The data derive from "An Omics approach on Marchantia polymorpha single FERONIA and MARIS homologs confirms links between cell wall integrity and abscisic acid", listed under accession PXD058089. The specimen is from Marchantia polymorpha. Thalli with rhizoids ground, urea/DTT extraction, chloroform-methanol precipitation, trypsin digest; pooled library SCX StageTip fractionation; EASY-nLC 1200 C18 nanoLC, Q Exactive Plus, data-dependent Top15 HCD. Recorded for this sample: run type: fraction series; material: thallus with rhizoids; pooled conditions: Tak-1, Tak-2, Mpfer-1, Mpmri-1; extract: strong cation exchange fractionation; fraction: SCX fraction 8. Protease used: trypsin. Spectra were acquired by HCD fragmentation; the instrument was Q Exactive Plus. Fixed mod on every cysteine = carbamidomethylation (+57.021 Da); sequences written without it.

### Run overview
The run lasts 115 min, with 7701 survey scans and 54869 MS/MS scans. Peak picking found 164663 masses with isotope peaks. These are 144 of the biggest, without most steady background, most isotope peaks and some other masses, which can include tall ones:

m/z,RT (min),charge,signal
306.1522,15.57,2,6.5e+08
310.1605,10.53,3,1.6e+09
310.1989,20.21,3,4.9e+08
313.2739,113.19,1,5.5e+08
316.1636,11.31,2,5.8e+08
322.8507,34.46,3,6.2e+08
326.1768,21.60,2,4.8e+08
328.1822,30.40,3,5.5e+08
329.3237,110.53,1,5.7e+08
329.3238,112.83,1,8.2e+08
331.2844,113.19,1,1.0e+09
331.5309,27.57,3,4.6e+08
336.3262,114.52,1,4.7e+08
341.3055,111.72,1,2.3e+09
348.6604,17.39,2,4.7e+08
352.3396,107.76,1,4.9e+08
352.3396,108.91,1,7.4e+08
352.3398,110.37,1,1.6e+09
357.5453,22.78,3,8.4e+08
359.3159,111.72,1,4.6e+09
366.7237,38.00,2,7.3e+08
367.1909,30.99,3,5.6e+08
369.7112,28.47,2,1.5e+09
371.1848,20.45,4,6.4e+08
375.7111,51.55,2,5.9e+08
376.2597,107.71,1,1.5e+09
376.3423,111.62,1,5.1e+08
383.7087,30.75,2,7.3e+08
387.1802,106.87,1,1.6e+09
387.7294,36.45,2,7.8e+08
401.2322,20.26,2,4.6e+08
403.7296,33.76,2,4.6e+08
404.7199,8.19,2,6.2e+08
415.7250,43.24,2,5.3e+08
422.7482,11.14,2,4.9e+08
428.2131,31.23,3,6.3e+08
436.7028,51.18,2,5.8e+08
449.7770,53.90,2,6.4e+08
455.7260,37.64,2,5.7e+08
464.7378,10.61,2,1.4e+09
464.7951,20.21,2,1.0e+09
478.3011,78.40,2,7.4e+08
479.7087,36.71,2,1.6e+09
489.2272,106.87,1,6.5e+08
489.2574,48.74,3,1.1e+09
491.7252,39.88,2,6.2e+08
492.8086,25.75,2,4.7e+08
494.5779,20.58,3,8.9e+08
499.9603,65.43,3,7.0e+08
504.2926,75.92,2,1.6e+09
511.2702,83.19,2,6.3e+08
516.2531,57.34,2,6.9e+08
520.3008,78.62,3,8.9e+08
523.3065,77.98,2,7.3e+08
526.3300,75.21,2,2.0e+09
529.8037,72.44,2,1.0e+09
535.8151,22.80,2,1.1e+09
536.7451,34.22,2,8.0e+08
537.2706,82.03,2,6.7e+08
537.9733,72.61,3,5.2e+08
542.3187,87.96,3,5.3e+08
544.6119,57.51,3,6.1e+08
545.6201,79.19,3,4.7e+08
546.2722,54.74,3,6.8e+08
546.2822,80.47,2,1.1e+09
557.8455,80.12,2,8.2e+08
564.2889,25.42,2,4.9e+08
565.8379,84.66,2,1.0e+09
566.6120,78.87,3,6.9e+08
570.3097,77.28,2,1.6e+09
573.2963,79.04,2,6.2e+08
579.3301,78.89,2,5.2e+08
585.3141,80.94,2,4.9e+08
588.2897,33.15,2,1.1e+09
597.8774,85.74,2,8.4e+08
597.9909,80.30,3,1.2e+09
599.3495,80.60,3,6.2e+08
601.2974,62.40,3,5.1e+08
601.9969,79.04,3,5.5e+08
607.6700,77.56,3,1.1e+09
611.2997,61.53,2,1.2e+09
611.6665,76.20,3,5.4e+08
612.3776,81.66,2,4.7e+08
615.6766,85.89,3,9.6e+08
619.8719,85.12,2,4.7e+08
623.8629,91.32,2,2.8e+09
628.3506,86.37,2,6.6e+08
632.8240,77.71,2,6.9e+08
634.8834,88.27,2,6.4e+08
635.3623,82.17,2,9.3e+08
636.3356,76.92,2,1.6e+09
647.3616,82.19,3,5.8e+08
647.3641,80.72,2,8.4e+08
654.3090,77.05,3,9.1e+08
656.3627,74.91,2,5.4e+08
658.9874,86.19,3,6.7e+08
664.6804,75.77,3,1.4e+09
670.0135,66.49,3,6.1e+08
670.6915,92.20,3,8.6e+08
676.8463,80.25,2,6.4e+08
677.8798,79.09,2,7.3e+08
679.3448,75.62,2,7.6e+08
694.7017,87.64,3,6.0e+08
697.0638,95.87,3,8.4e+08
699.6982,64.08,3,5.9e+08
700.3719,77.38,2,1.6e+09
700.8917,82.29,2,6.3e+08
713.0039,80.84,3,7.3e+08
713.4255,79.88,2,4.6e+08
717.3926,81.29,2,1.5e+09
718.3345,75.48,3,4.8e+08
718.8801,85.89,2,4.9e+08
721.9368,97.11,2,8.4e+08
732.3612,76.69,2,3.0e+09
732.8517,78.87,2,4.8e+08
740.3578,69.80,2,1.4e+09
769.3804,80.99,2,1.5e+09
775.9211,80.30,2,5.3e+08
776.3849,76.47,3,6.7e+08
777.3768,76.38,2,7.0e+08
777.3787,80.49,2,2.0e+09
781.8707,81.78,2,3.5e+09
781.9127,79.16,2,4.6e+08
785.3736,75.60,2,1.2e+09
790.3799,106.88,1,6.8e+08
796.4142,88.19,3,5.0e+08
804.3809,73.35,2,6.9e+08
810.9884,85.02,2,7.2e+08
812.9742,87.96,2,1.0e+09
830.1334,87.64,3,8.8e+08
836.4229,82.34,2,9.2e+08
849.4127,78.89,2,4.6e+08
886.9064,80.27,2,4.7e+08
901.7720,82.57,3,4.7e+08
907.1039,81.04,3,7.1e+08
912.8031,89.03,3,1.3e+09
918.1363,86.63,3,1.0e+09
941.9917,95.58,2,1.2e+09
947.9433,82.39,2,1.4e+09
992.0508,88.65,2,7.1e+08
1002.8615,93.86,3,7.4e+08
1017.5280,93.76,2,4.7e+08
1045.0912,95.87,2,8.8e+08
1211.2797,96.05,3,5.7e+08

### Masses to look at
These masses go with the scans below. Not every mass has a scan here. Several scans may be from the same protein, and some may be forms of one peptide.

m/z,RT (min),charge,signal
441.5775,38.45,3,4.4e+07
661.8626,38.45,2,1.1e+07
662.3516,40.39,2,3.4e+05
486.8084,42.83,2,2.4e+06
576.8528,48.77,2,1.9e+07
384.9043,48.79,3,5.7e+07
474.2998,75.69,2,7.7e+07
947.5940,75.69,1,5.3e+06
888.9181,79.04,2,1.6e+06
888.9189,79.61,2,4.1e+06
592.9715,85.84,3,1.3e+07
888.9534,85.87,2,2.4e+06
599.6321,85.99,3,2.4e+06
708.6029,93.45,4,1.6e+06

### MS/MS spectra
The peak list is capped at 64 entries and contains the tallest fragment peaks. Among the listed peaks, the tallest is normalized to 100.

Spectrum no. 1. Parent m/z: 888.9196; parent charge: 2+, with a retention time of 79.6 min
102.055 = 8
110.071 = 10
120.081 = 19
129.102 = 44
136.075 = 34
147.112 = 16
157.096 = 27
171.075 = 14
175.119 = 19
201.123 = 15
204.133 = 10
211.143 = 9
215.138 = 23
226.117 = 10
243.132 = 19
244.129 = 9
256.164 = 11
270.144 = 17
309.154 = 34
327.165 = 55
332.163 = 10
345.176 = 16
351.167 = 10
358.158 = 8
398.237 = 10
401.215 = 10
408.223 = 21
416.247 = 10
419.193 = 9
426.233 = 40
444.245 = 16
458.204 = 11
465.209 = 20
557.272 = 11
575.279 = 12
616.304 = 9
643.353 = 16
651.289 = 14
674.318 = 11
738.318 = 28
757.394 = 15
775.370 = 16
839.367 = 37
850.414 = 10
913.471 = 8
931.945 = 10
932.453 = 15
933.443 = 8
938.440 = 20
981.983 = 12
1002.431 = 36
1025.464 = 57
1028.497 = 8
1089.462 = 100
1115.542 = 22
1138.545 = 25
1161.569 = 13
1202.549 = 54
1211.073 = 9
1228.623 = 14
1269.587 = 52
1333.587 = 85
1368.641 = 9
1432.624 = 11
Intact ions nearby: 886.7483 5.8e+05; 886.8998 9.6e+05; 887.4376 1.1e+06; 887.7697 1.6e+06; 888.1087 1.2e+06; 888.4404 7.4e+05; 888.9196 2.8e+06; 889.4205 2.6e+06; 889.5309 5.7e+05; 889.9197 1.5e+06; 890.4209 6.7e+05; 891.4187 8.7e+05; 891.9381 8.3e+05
Fragment assignments:
y9 1089.462
y11 1333.587
y9-64 1025.464
b4-18 327.165
y10 1202.549
y11-64 1269.587
a2 129.102
b5-18 426.233
y7 839.367
y8 1002.431
Y immonium 136.075
y6 738.318
b2 157.096
y10-64 1138.545
y4 465.209
y7-64 775.370
y1 147.112
b5 444.245
b4 345.176
internal-TV 201.123
b8-18 757.394
y5 651.289
b6 575.279
y6-64 674.318
b6-18 557.272
a5 416.247
b3-18 226.117
internal-TVM 332.163
y3 351.167
y4-64 401.215
b3 244.129
internal-STVM 419.193
Candidate sequences:
1. GVSTVMISYTSWNGM[Oxidation]K - 99%
Source protein: beta-glucosidase (Mp_1g11940, A0AAF6AP68)

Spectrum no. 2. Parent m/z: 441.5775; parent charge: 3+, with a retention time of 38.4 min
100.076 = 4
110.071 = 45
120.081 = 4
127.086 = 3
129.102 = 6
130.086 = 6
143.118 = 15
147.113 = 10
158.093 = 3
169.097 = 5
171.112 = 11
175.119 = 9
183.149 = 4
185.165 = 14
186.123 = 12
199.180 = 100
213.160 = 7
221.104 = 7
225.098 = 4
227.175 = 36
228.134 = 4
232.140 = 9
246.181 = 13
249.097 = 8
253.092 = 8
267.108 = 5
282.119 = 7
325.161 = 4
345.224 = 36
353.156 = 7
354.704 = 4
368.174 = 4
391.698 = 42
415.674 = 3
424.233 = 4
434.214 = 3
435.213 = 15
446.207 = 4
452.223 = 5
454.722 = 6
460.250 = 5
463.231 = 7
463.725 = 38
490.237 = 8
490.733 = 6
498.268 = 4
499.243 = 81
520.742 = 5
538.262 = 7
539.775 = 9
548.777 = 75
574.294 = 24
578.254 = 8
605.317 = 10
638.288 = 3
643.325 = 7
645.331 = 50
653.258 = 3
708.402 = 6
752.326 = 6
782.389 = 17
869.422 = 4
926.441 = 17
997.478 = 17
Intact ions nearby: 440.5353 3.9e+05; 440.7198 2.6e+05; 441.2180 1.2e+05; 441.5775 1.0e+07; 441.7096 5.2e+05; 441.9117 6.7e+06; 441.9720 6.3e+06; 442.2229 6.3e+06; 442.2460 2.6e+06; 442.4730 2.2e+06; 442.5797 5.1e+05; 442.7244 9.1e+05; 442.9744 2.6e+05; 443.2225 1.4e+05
Fragment assignments:
a2 199.180
y10(2+) 499.243
y11(2+) 548.777
y6 645.331
H immonium 110.071
y7(2+) 391.698
y9(2+) 463.725
y3 345.224
b2 227.175
y5 574.294
y7 782.389
y9 926.441
y10 997.478
y8(2+) 435.213
internal-VA-28 143.118
internal-IV-28 185.165
internal-VA 171.112
y12(2+) 605.317
y2 232.140
y11-18(2+) 539.775
y1 175.119
y10-18(2+) 490.237
internal-IV 213.160
internal-AGSH 353.156
internal-GSH 282.119
y9-18(2+) 454.722
y10-17(2+) 490.733
y4 460.250
internal-SH 225.098
y8 869.422
internal-VAG 228.134
y1-17 158.093
Candidate sequences:
1. IIVAGSHANDLGR - 99%
Source protein: beta-glucosidase (Mp_1g11940, A0AAF6AP68)

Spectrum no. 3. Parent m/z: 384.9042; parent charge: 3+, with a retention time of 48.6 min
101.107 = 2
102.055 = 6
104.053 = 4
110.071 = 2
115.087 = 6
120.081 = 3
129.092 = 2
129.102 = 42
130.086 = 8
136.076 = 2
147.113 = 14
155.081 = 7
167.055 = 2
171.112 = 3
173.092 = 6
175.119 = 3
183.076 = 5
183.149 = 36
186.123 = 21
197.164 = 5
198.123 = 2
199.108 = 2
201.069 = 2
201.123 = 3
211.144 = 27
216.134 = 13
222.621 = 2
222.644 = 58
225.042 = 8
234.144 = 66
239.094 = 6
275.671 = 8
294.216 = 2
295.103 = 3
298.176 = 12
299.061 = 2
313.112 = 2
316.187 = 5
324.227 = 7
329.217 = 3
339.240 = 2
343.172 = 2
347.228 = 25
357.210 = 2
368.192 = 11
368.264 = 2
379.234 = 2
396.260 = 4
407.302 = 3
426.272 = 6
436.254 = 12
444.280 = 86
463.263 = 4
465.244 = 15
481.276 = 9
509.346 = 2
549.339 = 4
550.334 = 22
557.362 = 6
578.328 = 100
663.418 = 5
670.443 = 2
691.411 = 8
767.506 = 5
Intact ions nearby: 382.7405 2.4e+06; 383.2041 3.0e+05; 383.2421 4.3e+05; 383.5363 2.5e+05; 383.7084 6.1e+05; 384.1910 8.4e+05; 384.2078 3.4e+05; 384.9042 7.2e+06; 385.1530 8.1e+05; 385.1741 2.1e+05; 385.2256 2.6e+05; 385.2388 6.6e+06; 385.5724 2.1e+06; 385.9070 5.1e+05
Fragment assignments:
b6-18 578.328
y4 444.280
y2 234.144
y4(2+) 222.644
y1-18 129.102
internal-PL-28 183.149
internal-PL 211.144
y3 347.228
internal-GK 186.123
b5-18 465.244
y1 147.113
y2-18 216.134
internal-PLS 298.176
b4-18 368.192
b7-18 691.411
y1-17 130.086
internal-PLL 324.227
y4-18 426.272
a1 102.055
a2 173.092
y5 557.362
y7 767.506
b2-18 183.076
internal-GKPL 396.260
internal-LS 201.123
y3-18 329.217
K immonium 101.107
internal-KPL 339.240
y6 670.443
Candidate sequences:
1. EAGKPLLPLSK - 99%
Source protein: beta-glucosidase (Mp_1g11940, A0AAF6AP68)

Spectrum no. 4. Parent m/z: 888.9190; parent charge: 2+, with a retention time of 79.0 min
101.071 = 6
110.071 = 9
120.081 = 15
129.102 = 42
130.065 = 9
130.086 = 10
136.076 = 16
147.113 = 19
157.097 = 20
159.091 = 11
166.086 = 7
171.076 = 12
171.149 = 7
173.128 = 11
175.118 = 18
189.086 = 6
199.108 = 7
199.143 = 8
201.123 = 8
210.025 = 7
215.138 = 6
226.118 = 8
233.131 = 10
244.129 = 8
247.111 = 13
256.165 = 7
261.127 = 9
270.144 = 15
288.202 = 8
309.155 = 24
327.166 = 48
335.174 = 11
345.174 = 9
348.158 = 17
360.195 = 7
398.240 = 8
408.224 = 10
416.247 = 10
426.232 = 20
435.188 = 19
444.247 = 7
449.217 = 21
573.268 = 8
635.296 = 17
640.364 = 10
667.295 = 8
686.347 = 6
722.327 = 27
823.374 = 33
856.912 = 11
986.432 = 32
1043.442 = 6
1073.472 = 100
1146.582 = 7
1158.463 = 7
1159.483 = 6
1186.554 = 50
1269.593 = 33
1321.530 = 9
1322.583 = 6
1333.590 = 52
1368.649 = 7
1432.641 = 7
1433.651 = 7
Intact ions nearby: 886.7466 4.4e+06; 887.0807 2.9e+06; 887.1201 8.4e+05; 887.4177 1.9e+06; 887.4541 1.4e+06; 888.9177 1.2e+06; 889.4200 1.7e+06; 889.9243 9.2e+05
The same precursor as scan 1. A modification may sit on another residue here, which would move the fragments between the two sites. Shared peaks include scan 1's b2, b3, b4, b5, y1 and y11.
Fragment assignments:
y9 1073.472
y11 1333.590
y10 1186.554
b4-18 327.166
a2 129.102
y11-64 1269.593
y7 823.374
y8 986.432
y6 722.327
y4 449.217
b2 157.097
b5-18 426.232
internal-STVM[Oxidation] 435.188
y1 147.113
y5 635.296
internal-TVM[Oxidation] 348.158
Y immonium 136.076
internal-VM[Oxidation] 247.111
internal-ST-18 171.076
W immonium 159.091
precursor-64(2+) 856.912
y3 335.174
internal-TV-28 173.128
y1-17 130.086
b7-64 640.364
a5 416.247
b4 345.174
y2-17 261.127
b3-18 226.118
internal-TV 201.123
b3 244.129
b6-18 573.268
y11(2+) 667.295
b5 444.247
internal-VM[Oxidation]I 360.195
internal-ST 189.086
b7-18 686.347
Candidate sequences:
1. GVSTVM[Oxidation]ISYTSWNGMK - 99%
Source protein: beta-glucosidase (Mp_1g11940, A0AAF6AP68)

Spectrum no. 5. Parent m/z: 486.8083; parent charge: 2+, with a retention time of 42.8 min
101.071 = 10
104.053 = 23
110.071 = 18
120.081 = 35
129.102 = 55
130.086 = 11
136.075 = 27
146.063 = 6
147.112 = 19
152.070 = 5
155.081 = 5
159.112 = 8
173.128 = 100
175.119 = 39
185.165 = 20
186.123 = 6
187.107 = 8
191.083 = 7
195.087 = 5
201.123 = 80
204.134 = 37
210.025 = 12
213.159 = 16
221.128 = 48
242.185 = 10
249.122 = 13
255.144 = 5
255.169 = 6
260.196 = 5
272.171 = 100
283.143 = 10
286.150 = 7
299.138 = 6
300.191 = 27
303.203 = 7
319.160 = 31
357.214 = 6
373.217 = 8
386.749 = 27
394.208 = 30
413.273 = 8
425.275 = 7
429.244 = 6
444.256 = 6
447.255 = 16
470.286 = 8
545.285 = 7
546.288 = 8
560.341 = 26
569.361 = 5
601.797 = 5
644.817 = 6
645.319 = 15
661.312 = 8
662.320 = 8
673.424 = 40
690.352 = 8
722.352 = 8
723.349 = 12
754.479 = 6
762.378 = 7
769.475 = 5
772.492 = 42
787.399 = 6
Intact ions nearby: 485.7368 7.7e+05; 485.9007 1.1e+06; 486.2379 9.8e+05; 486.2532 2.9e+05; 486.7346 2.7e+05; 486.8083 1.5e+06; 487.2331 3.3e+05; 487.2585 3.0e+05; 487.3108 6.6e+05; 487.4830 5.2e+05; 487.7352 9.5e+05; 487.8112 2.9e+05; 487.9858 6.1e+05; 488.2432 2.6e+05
Fragment assignments:
a2 173.128
b2 201.123
y1-18 129.102
y7 772.492
y6 673.424
y2 204.134
y3 319.160
b3 300.191
y7(2+) 386.749
y5 560.341
internal-LV-28 185.165
y1 147.112
y4 447.255
internal-LV 213.159
y1-17 130.086
internal-LK 242.185
y2-17 187.107
b4 413.273
y2-18 186.123
internal-LKN[Deamidated] 357.214
y4-18 429.244
b7 769.475
Candidate sequences:
1. SLVLLKN[Deamidated]GK - 99%
Source protein: beta-glucosidase (Mp_1g11940, A0AAF6AP68)

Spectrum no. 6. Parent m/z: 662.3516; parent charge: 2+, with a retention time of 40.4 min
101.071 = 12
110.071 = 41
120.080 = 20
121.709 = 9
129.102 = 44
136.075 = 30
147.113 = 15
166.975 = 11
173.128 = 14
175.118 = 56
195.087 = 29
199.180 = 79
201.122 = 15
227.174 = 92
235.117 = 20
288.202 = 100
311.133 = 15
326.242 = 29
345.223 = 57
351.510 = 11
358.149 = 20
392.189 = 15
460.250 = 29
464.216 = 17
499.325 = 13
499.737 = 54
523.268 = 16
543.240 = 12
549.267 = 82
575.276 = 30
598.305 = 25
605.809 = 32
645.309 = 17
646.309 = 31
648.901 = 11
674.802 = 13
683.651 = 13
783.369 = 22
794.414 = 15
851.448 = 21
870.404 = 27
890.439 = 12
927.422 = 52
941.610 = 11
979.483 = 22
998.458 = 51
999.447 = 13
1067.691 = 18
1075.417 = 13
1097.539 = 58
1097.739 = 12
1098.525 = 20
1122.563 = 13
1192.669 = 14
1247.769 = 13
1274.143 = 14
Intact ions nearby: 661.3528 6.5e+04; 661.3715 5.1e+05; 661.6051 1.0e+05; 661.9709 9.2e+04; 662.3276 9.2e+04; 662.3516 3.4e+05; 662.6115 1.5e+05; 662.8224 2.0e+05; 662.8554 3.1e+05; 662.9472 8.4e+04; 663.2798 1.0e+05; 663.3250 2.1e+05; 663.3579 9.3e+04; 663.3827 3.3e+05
Compared with scan 2, this peptide measures about 0.98 Da heavier. The peaks in common include scan 2's b2, y1, y3 and y4. Moved by the same mass, divided by the ion's charge: scan 2's y5 to 575.276, y6 to 646.309, y7 to 783.369, y7(2+) to 392.189, y8 to 870.404.
Fragment assignments:
b2 227.174
y11(2+) 549.267
a2 199.180
y11 1097.539
y3 345.223
y1 175.118
y10(2+) 499.737
y9 927.422
y10 998.458
H immonium 110.071
y12(2+) 605.809
y6 646.309
y5 575.276
y4 460.250
b3 326.242
y8 870.404
b10 979.483
y7 783.369
y9(2+) 464.216
y7(2+) 392.189
Candidate sequences:
1. IIVAGSHAN[Deamidated]DLGR - 99%
Source protein: beta-glucosidase (Mp_1g11940, A0AAF6AP68)

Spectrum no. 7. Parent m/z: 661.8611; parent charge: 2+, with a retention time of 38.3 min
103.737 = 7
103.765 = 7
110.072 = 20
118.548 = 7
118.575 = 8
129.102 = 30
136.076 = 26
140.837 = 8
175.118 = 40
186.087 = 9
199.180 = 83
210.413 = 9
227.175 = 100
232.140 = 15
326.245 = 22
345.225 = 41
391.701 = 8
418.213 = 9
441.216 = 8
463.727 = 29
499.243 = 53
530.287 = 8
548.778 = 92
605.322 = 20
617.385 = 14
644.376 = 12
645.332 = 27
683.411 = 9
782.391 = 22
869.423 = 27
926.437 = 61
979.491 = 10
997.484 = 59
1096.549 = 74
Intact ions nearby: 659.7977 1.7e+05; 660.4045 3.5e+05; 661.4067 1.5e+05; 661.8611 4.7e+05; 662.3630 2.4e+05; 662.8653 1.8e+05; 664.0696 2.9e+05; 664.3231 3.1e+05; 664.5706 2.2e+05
The same neutral mass as scan 2, at another charge and at about the same time. Recurring here: that scan's y7(2+), y8, y9, y9(2+), y10, y10(2+), y11(2+) and y12(2+).
Fragment assignments:
b2 227.175
y11(2+) 548.778
a2 199.180
y11 1096.549
y9 926.437
y10 997.484
y10(2+) 499.243
y3 345.225
y1 175.118
y9(2+) 463.727
y8 869.423
y6 645.332
b3 326.245
y7 782.391
y12(2+) 605.322
H immonium 110.072
y2 232.140
internal-AN 186.087
y7(2+) 391.701
Candidate sequences:
1. IIVAGSHANDLGR - 99%
Source protein: beta-glucosidase (Mp_1g11940, A0AAF6AP68)

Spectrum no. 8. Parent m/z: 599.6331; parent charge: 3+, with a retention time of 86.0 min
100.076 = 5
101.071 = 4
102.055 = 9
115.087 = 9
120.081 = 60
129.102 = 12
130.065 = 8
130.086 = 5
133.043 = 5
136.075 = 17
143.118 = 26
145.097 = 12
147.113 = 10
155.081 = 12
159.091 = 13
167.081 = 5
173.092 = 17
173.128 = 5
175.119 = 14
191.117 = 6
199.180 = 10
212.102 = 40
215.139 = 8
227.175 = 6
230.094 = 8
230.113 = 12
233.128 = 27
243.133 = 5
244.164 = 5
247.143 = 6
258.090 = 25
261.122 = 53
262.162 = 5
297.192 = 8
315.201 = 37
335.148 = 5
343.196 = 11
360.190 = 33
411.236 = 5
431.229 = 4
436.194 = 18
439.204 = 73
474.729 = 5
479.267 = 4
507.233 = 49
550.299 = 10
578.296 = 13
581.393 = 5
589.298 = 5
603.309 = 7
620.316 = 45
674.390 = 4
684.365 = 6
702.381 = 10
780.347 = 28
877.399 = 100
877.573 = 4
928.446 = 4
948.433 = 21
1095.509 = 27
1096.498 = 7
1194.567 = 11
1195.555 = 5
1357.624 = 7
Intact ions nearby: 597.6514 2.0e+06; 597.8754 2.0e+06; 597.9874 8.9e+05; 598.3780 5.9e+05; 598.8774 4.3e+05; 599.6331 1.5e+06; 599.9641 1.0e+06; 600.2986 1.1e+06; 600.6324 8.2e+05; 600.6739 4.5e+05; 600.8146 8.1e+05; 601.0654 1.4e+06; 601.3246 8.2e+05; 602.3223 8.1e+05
Fragment assignments:
y7 877.399
y7(2+) 439.204
F immonium 120.081
internal-PY 261.122
y4 507.233
y5 620.316
b3-18 212.102
a4 315.201
internal-PYV 360.190
y6 780.347
internal-PY-28 233.128
y9 1095.509
internal-PC 258.090
y8 948.433
y3 436.194
Y immonium 136.075
b2 173.092
y1 175.119
internal-PYVFA 578.296
a2 145.097
b3 230.113
b2-18 155.081
b4 343.196
y10 1194.567
b7 702.381
internal-PC-28 230.094
b6 603.309
y11 1357.624
b7-18 684.365
internal-VF 247.143
C(cam) immonium 133.043
y2 335.148
y8(2+) 474.729
a7 674.390
internal-GIPY 431.229
Candidate sequences:
1. ATGIPYVFAPCIATCR - 99%
Source protein: beta-glucosidase (Mp_1g11940, A0AAF6AP68)

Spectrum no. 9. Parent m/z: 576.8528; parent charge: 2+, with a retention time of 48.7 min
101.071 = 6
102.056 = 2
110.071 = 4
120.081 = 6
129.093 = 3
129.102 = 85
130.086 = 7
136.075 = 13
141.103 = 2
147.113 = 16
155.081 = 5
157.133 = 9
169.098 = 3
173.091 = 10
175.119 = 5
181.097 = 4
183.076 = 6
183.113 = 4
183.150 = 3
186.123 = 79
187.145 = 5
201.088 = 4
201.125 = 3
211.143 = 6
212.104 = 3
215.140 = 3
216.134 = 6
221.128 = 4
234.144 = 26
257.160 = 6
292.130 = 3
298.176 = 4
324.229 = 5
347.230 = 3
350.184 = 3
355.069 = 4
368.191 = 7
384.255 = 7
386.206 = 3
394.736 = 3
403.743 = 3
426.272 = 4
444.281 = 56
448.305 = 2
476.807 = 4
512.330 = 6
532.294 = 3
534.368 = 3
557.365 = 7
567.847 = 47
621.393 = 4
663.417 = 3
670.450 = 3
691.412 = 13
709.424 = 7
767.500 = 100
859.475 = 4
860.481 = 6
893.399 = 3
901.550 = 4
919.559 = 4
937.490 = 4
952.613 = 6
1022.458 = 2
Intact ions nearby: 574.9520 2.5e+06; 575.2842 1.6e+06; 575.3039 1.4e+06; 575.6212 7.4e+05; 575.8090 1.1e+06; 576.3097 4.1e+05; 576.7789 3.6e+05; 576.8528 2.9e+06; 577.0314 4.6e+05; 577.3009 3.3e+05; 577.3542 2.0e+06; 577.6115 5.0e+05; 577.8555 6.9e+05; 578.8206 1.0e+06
Same neutral mass as scan 3, at another charge and at about the same time. Recurring here: scan 3's y1, y2, y3, y4, y5, y6 and y7.
Fragment assignments:
y7 767.500
y1-18 129.102
internal-GK 186.123
y4 444.281
precursor-18(2+) 567.847
y2 234.144
y1 147.113
b7-18 691.412
a2 173.091
b4-18 368.191
y5 557.365
y7(2+) 384.255
y1-17 130.086
b7 709.424
y9 952.613
internal-AGK 257.160
b2-18 183.076
y10(2+) 512.330
internal-PL 211.143
y2-18 216.134
internal-PLL 324.229
b2 201.088
b9-18 901.550
b9 919.559
y4-18 426.272
y9(2+) 476.807
internal-LS-18 183.113
internal-PLS 298.176
internal-PLLPLS 621.393
y6 670.450
internal-PLLPL 534.368
b4 386.206
internal-PL-28 183.150
y3 347.230
b8-18(2+) 394.736
internal-LS 201.125
b8(2+) 403.743
a1 102.056
y8(2+) 448.305
Candidate sequences:
1. EAGKPLLPLSK - 99%
Source protein: beta-glucosidase (Mp_1g11940, A0AAF6AP68)

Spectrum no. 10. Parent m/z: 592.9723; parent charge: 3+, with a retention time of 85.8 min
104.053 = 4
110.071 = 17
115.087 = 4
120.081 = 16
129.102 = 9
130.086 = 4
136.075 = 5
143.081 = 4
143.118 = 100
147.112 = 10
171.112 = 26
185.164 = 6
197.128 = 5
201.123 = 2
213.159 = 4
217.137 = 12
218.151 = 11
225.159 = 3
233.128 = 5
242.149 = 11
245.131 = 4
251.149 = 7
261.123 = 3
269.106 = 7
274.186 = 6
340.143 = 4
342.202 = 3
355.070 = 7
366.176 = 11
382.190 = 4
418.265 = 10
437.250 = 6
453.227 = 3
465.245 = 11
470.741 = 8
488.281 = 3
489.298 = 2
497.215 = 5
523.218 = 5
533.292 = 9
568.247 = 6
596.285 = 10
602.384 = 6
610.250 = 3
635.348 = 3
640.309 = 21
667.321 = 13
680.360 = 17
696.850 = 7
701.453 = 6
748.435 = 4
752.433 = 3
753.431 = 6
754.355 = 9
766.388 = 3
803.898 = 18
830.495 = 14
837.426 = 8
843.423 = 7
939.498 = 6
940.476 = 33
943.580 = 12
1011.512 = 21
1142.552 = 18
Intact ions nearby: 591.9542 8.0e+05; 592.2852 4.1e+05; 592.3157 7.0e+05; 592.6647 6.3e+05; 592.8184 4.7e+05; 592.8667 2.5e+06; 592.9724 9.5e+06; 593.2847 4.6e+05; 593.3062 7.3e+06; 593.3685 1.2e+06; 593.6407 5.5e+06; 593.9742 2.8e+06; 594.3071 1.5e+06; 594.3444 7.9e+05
Fragment assignments:
a2 143.118
y8 940.476
b2 171.112
y9 1011.512
y11(2+) 640.309
y10 1142.552
y14(2+) 803.898
y6 680.360
H immonium 110.071
F immonium 120.081
internal-DIH 366.176
y2 218.151
internal-VDIH 465.245
y1 147.112
y4 418.265
y5 533.292
y1-18 129.102
b8 837.426
y8(2+) 470.741
y7 843.423
internal-IH 251.149
internal-HM 269.106
y12(2+) 696.850
internal-LV-28 185.164
internal-DIHM 497.215
internal-PY-28 233.128
internal-PYFD 523.218
Y immonium 136.075
y1-17 130.086
M immonium 104.053
internal-IHM 382.190
internal-HMA 340.143
internal-LV 213.159
b7 766.388
b6 635.348
internal-PY 261.123
internal-PYFDS 610.250
internal-IHMA 453.227
y2-17 201.123
Candidate sequences:
1. GLVDIHMAPYFDSIAK - 99%
Source protein: beta-glucosidase (Mp_1g11940, A0AAF6AP68)
Further peaks fit a co-eluting peptide: AAVLEVLQTLK (2+, m/z 592.87): b2 143.081, b3 242.149, y4 489.298, y5 602.384, y6 701.453, y7 830.495, y8 943.580

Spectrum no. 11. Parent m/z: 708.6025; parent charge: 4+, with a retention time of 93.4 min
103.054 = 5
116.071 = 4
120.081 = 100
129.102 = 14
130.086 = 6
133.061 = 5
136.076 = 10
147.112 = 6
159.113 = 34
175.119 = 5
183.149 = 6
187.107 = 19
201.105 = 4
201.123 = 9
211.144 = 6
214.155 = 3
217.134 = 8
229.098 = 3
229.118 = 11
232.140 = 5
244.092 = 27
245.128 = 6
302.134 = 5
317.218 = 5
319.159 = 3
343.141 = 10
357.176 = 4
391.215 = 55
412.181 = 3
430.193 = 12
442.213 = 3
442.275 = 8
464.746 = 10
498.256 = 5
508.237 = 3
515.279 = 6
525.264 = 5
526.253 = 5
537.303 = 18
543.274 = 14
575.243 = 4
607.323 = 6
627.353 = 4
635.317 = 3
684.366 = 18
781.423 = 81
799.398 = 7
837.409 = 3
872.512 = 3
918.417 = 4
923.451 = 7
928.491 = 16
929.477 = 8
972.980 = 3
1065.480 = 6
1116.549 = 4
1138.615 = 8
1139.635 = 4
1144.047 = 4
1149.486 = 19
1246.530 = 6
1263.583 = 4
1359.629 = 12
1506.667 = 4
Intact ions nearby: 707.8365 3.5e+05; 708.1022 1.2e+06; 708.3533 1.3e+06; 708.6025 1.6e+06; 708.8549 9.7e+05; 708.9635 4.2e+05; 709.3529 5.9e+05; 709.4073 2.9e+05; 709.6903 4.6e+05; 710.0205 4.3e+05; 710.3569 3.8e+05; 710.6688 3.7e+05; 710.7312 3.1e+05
Fragment assignments:
F immonium 120.081
y7 781.423
y7(2+) 391.215
y3(2+) 159.113
internal-DQ 244.092
b2 187.107
y6 684.366
y5 537.303
y8 928.491
b5 543.274
y1-18 129.102
b4 430.193
internal-PMN 343.141
y8(2+) 464.746
Y immonium 136.076
y10 1138.615
internal-FP-28 217.134
y16(2+) 923.451
internal-LP-28 183.149
internal-LP 211.144
y1 147.112
y1-17 130.086
internal-FP 245.128
a5 515.279
b5-17 526.253
y3 317.218
b3 302.134
b5-18 525.264
internal-PM-28 201.105
y20(2+) 1144.047
internal-DQL 357.176
internal-PFGYGL 635.317
internal-PMNV 442.213
internal-PM 229.098
y17(2+) 972.980
b4-18 412.181
Candidate sequences:
1. SVDQLPMNVGDEKYDPLFPFGYGLK as its M+2 isotope - 99%
Source protein: beta-glucosidase (Mp_1g11940, A0AAF6AP68)

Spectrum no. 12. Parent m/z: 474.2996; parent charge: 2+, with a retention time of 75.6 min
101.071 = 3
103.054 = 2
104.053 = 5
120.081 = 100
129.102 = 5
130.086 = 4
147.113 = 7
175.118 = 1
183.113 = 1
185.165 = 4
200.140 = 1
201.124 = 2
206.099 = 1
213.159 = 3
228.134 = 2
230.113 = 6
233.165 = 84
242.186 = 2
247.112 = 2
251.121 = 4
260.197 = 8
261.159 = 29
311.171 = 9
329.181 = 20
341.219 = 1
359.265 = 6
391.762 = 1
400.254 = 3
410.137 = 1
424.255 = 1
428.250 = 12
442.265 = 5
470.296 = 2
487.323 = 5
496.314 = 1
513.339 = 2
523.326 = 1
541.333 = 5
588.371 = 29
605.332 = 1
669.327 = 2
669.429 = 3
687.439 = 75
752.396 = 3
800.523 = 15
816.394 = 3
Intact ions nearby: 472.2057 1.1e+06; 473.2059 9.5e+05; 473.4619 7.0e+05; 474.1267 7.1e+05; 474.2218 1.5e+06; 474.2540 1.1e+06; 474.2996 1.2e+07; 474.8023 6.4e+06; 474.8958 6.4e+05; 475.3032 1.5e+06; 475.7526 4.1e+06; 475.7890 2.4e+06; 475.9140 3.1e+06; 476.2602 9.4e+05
Fragment assignments:
F immonium 120.081
a2 233.165
y6 687.439
y5 588.371
b2 261.159
internal-VTQ 329.181
y7 800.523
internal-VTQV 428.250
internal-VTQ-18 311.171
y2 260.197
y1 147.113
y3 359.265
internal-TQ 230.113
internal-LVTQ 442.265
y4 487.323
y1-18 129.102
y1-17 130.086
internal-LV-28 185.165
y6-18 669.429
internal-LV 213.159
Q immonium 101.071
y4-17 470.296
internal-QV 228.134
internal-VT 201.124
y2-18 242.186
internal-VT-18 183.113
internal-QV-28 200.140
internal-QVL 341.219
y7-18(2+) 391.762
Candidate sequences:
1. FLVTQVLK - 99%
Source protein: beta-glucosidase (Mp_1g11940, A0AAF6AP68)

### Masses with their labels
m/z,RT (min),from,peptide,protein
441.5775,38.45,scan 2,IIVAGSHANDLGR,beta-glucosidase (A0AAF6AP68)
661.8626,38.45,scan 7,IIVAGSHANDLGR,beta-glucosidase (A0AAF6AP68)
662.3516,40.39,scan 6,IIVAGSHAN[Deamidated]DLGR,beta-glucosidase (A0AAF6AP68)
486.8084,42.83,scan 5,SLVLLKN[Deamidated]GK,beta-glucosidase (A0AAF6AP68)
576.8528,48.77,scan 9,EAGKPLLPLSK,beta-glucosidase (A0AAF6AP68)
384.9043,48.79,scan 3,EAGKPLLPLSK,beta-glucosidase (A0AAF6AP68)
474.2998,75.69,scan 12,FLVTQVLK,beta-glucosidase (A0AAF6AP68)
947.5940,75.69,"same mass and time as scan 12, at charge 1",FLVTQVLK,beta-glucosidase (A0AAF6AP68)
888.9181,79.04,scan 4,GVSTVM[Oxidation]ISYTSWNGMK,beta-glucosidase (A0AAF6AP68)
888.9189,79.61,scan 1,GVSTVMISYTSWNGM[Oxidation]K,beta-glucosidase (A0AAF6AP68)
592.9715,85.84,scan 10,GLVDIHMAPYFDSIAK,beta-glucosidase (A0AAF6AP68)
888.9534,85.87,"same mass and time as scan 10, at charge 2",GLVDIHMAPYFDSIAK,beta-glucosidase (A0AAF6AP68)
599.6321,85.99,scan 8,ATGIPYVFAPCIATCR,beta-glucosidase (A0AAF6AP68)
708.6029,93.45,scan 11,SVDQLPMNVGDEKYDPLFPFGYGLK as its M+2 isotope,beta-glucosidase (A0AAF6AP68)

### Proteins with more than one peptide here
- Scans 1, 2, 3, 4, 5, 6, 7, 8, 9, 10, 11 and 12: 8 peptides of beta-glucosidase (Mp_1g11940, A0AAF6AP68). These scans cover residues 157-172, 248-279, 285-292, 407-426, 431-443 and 592-616 of its 652 residues.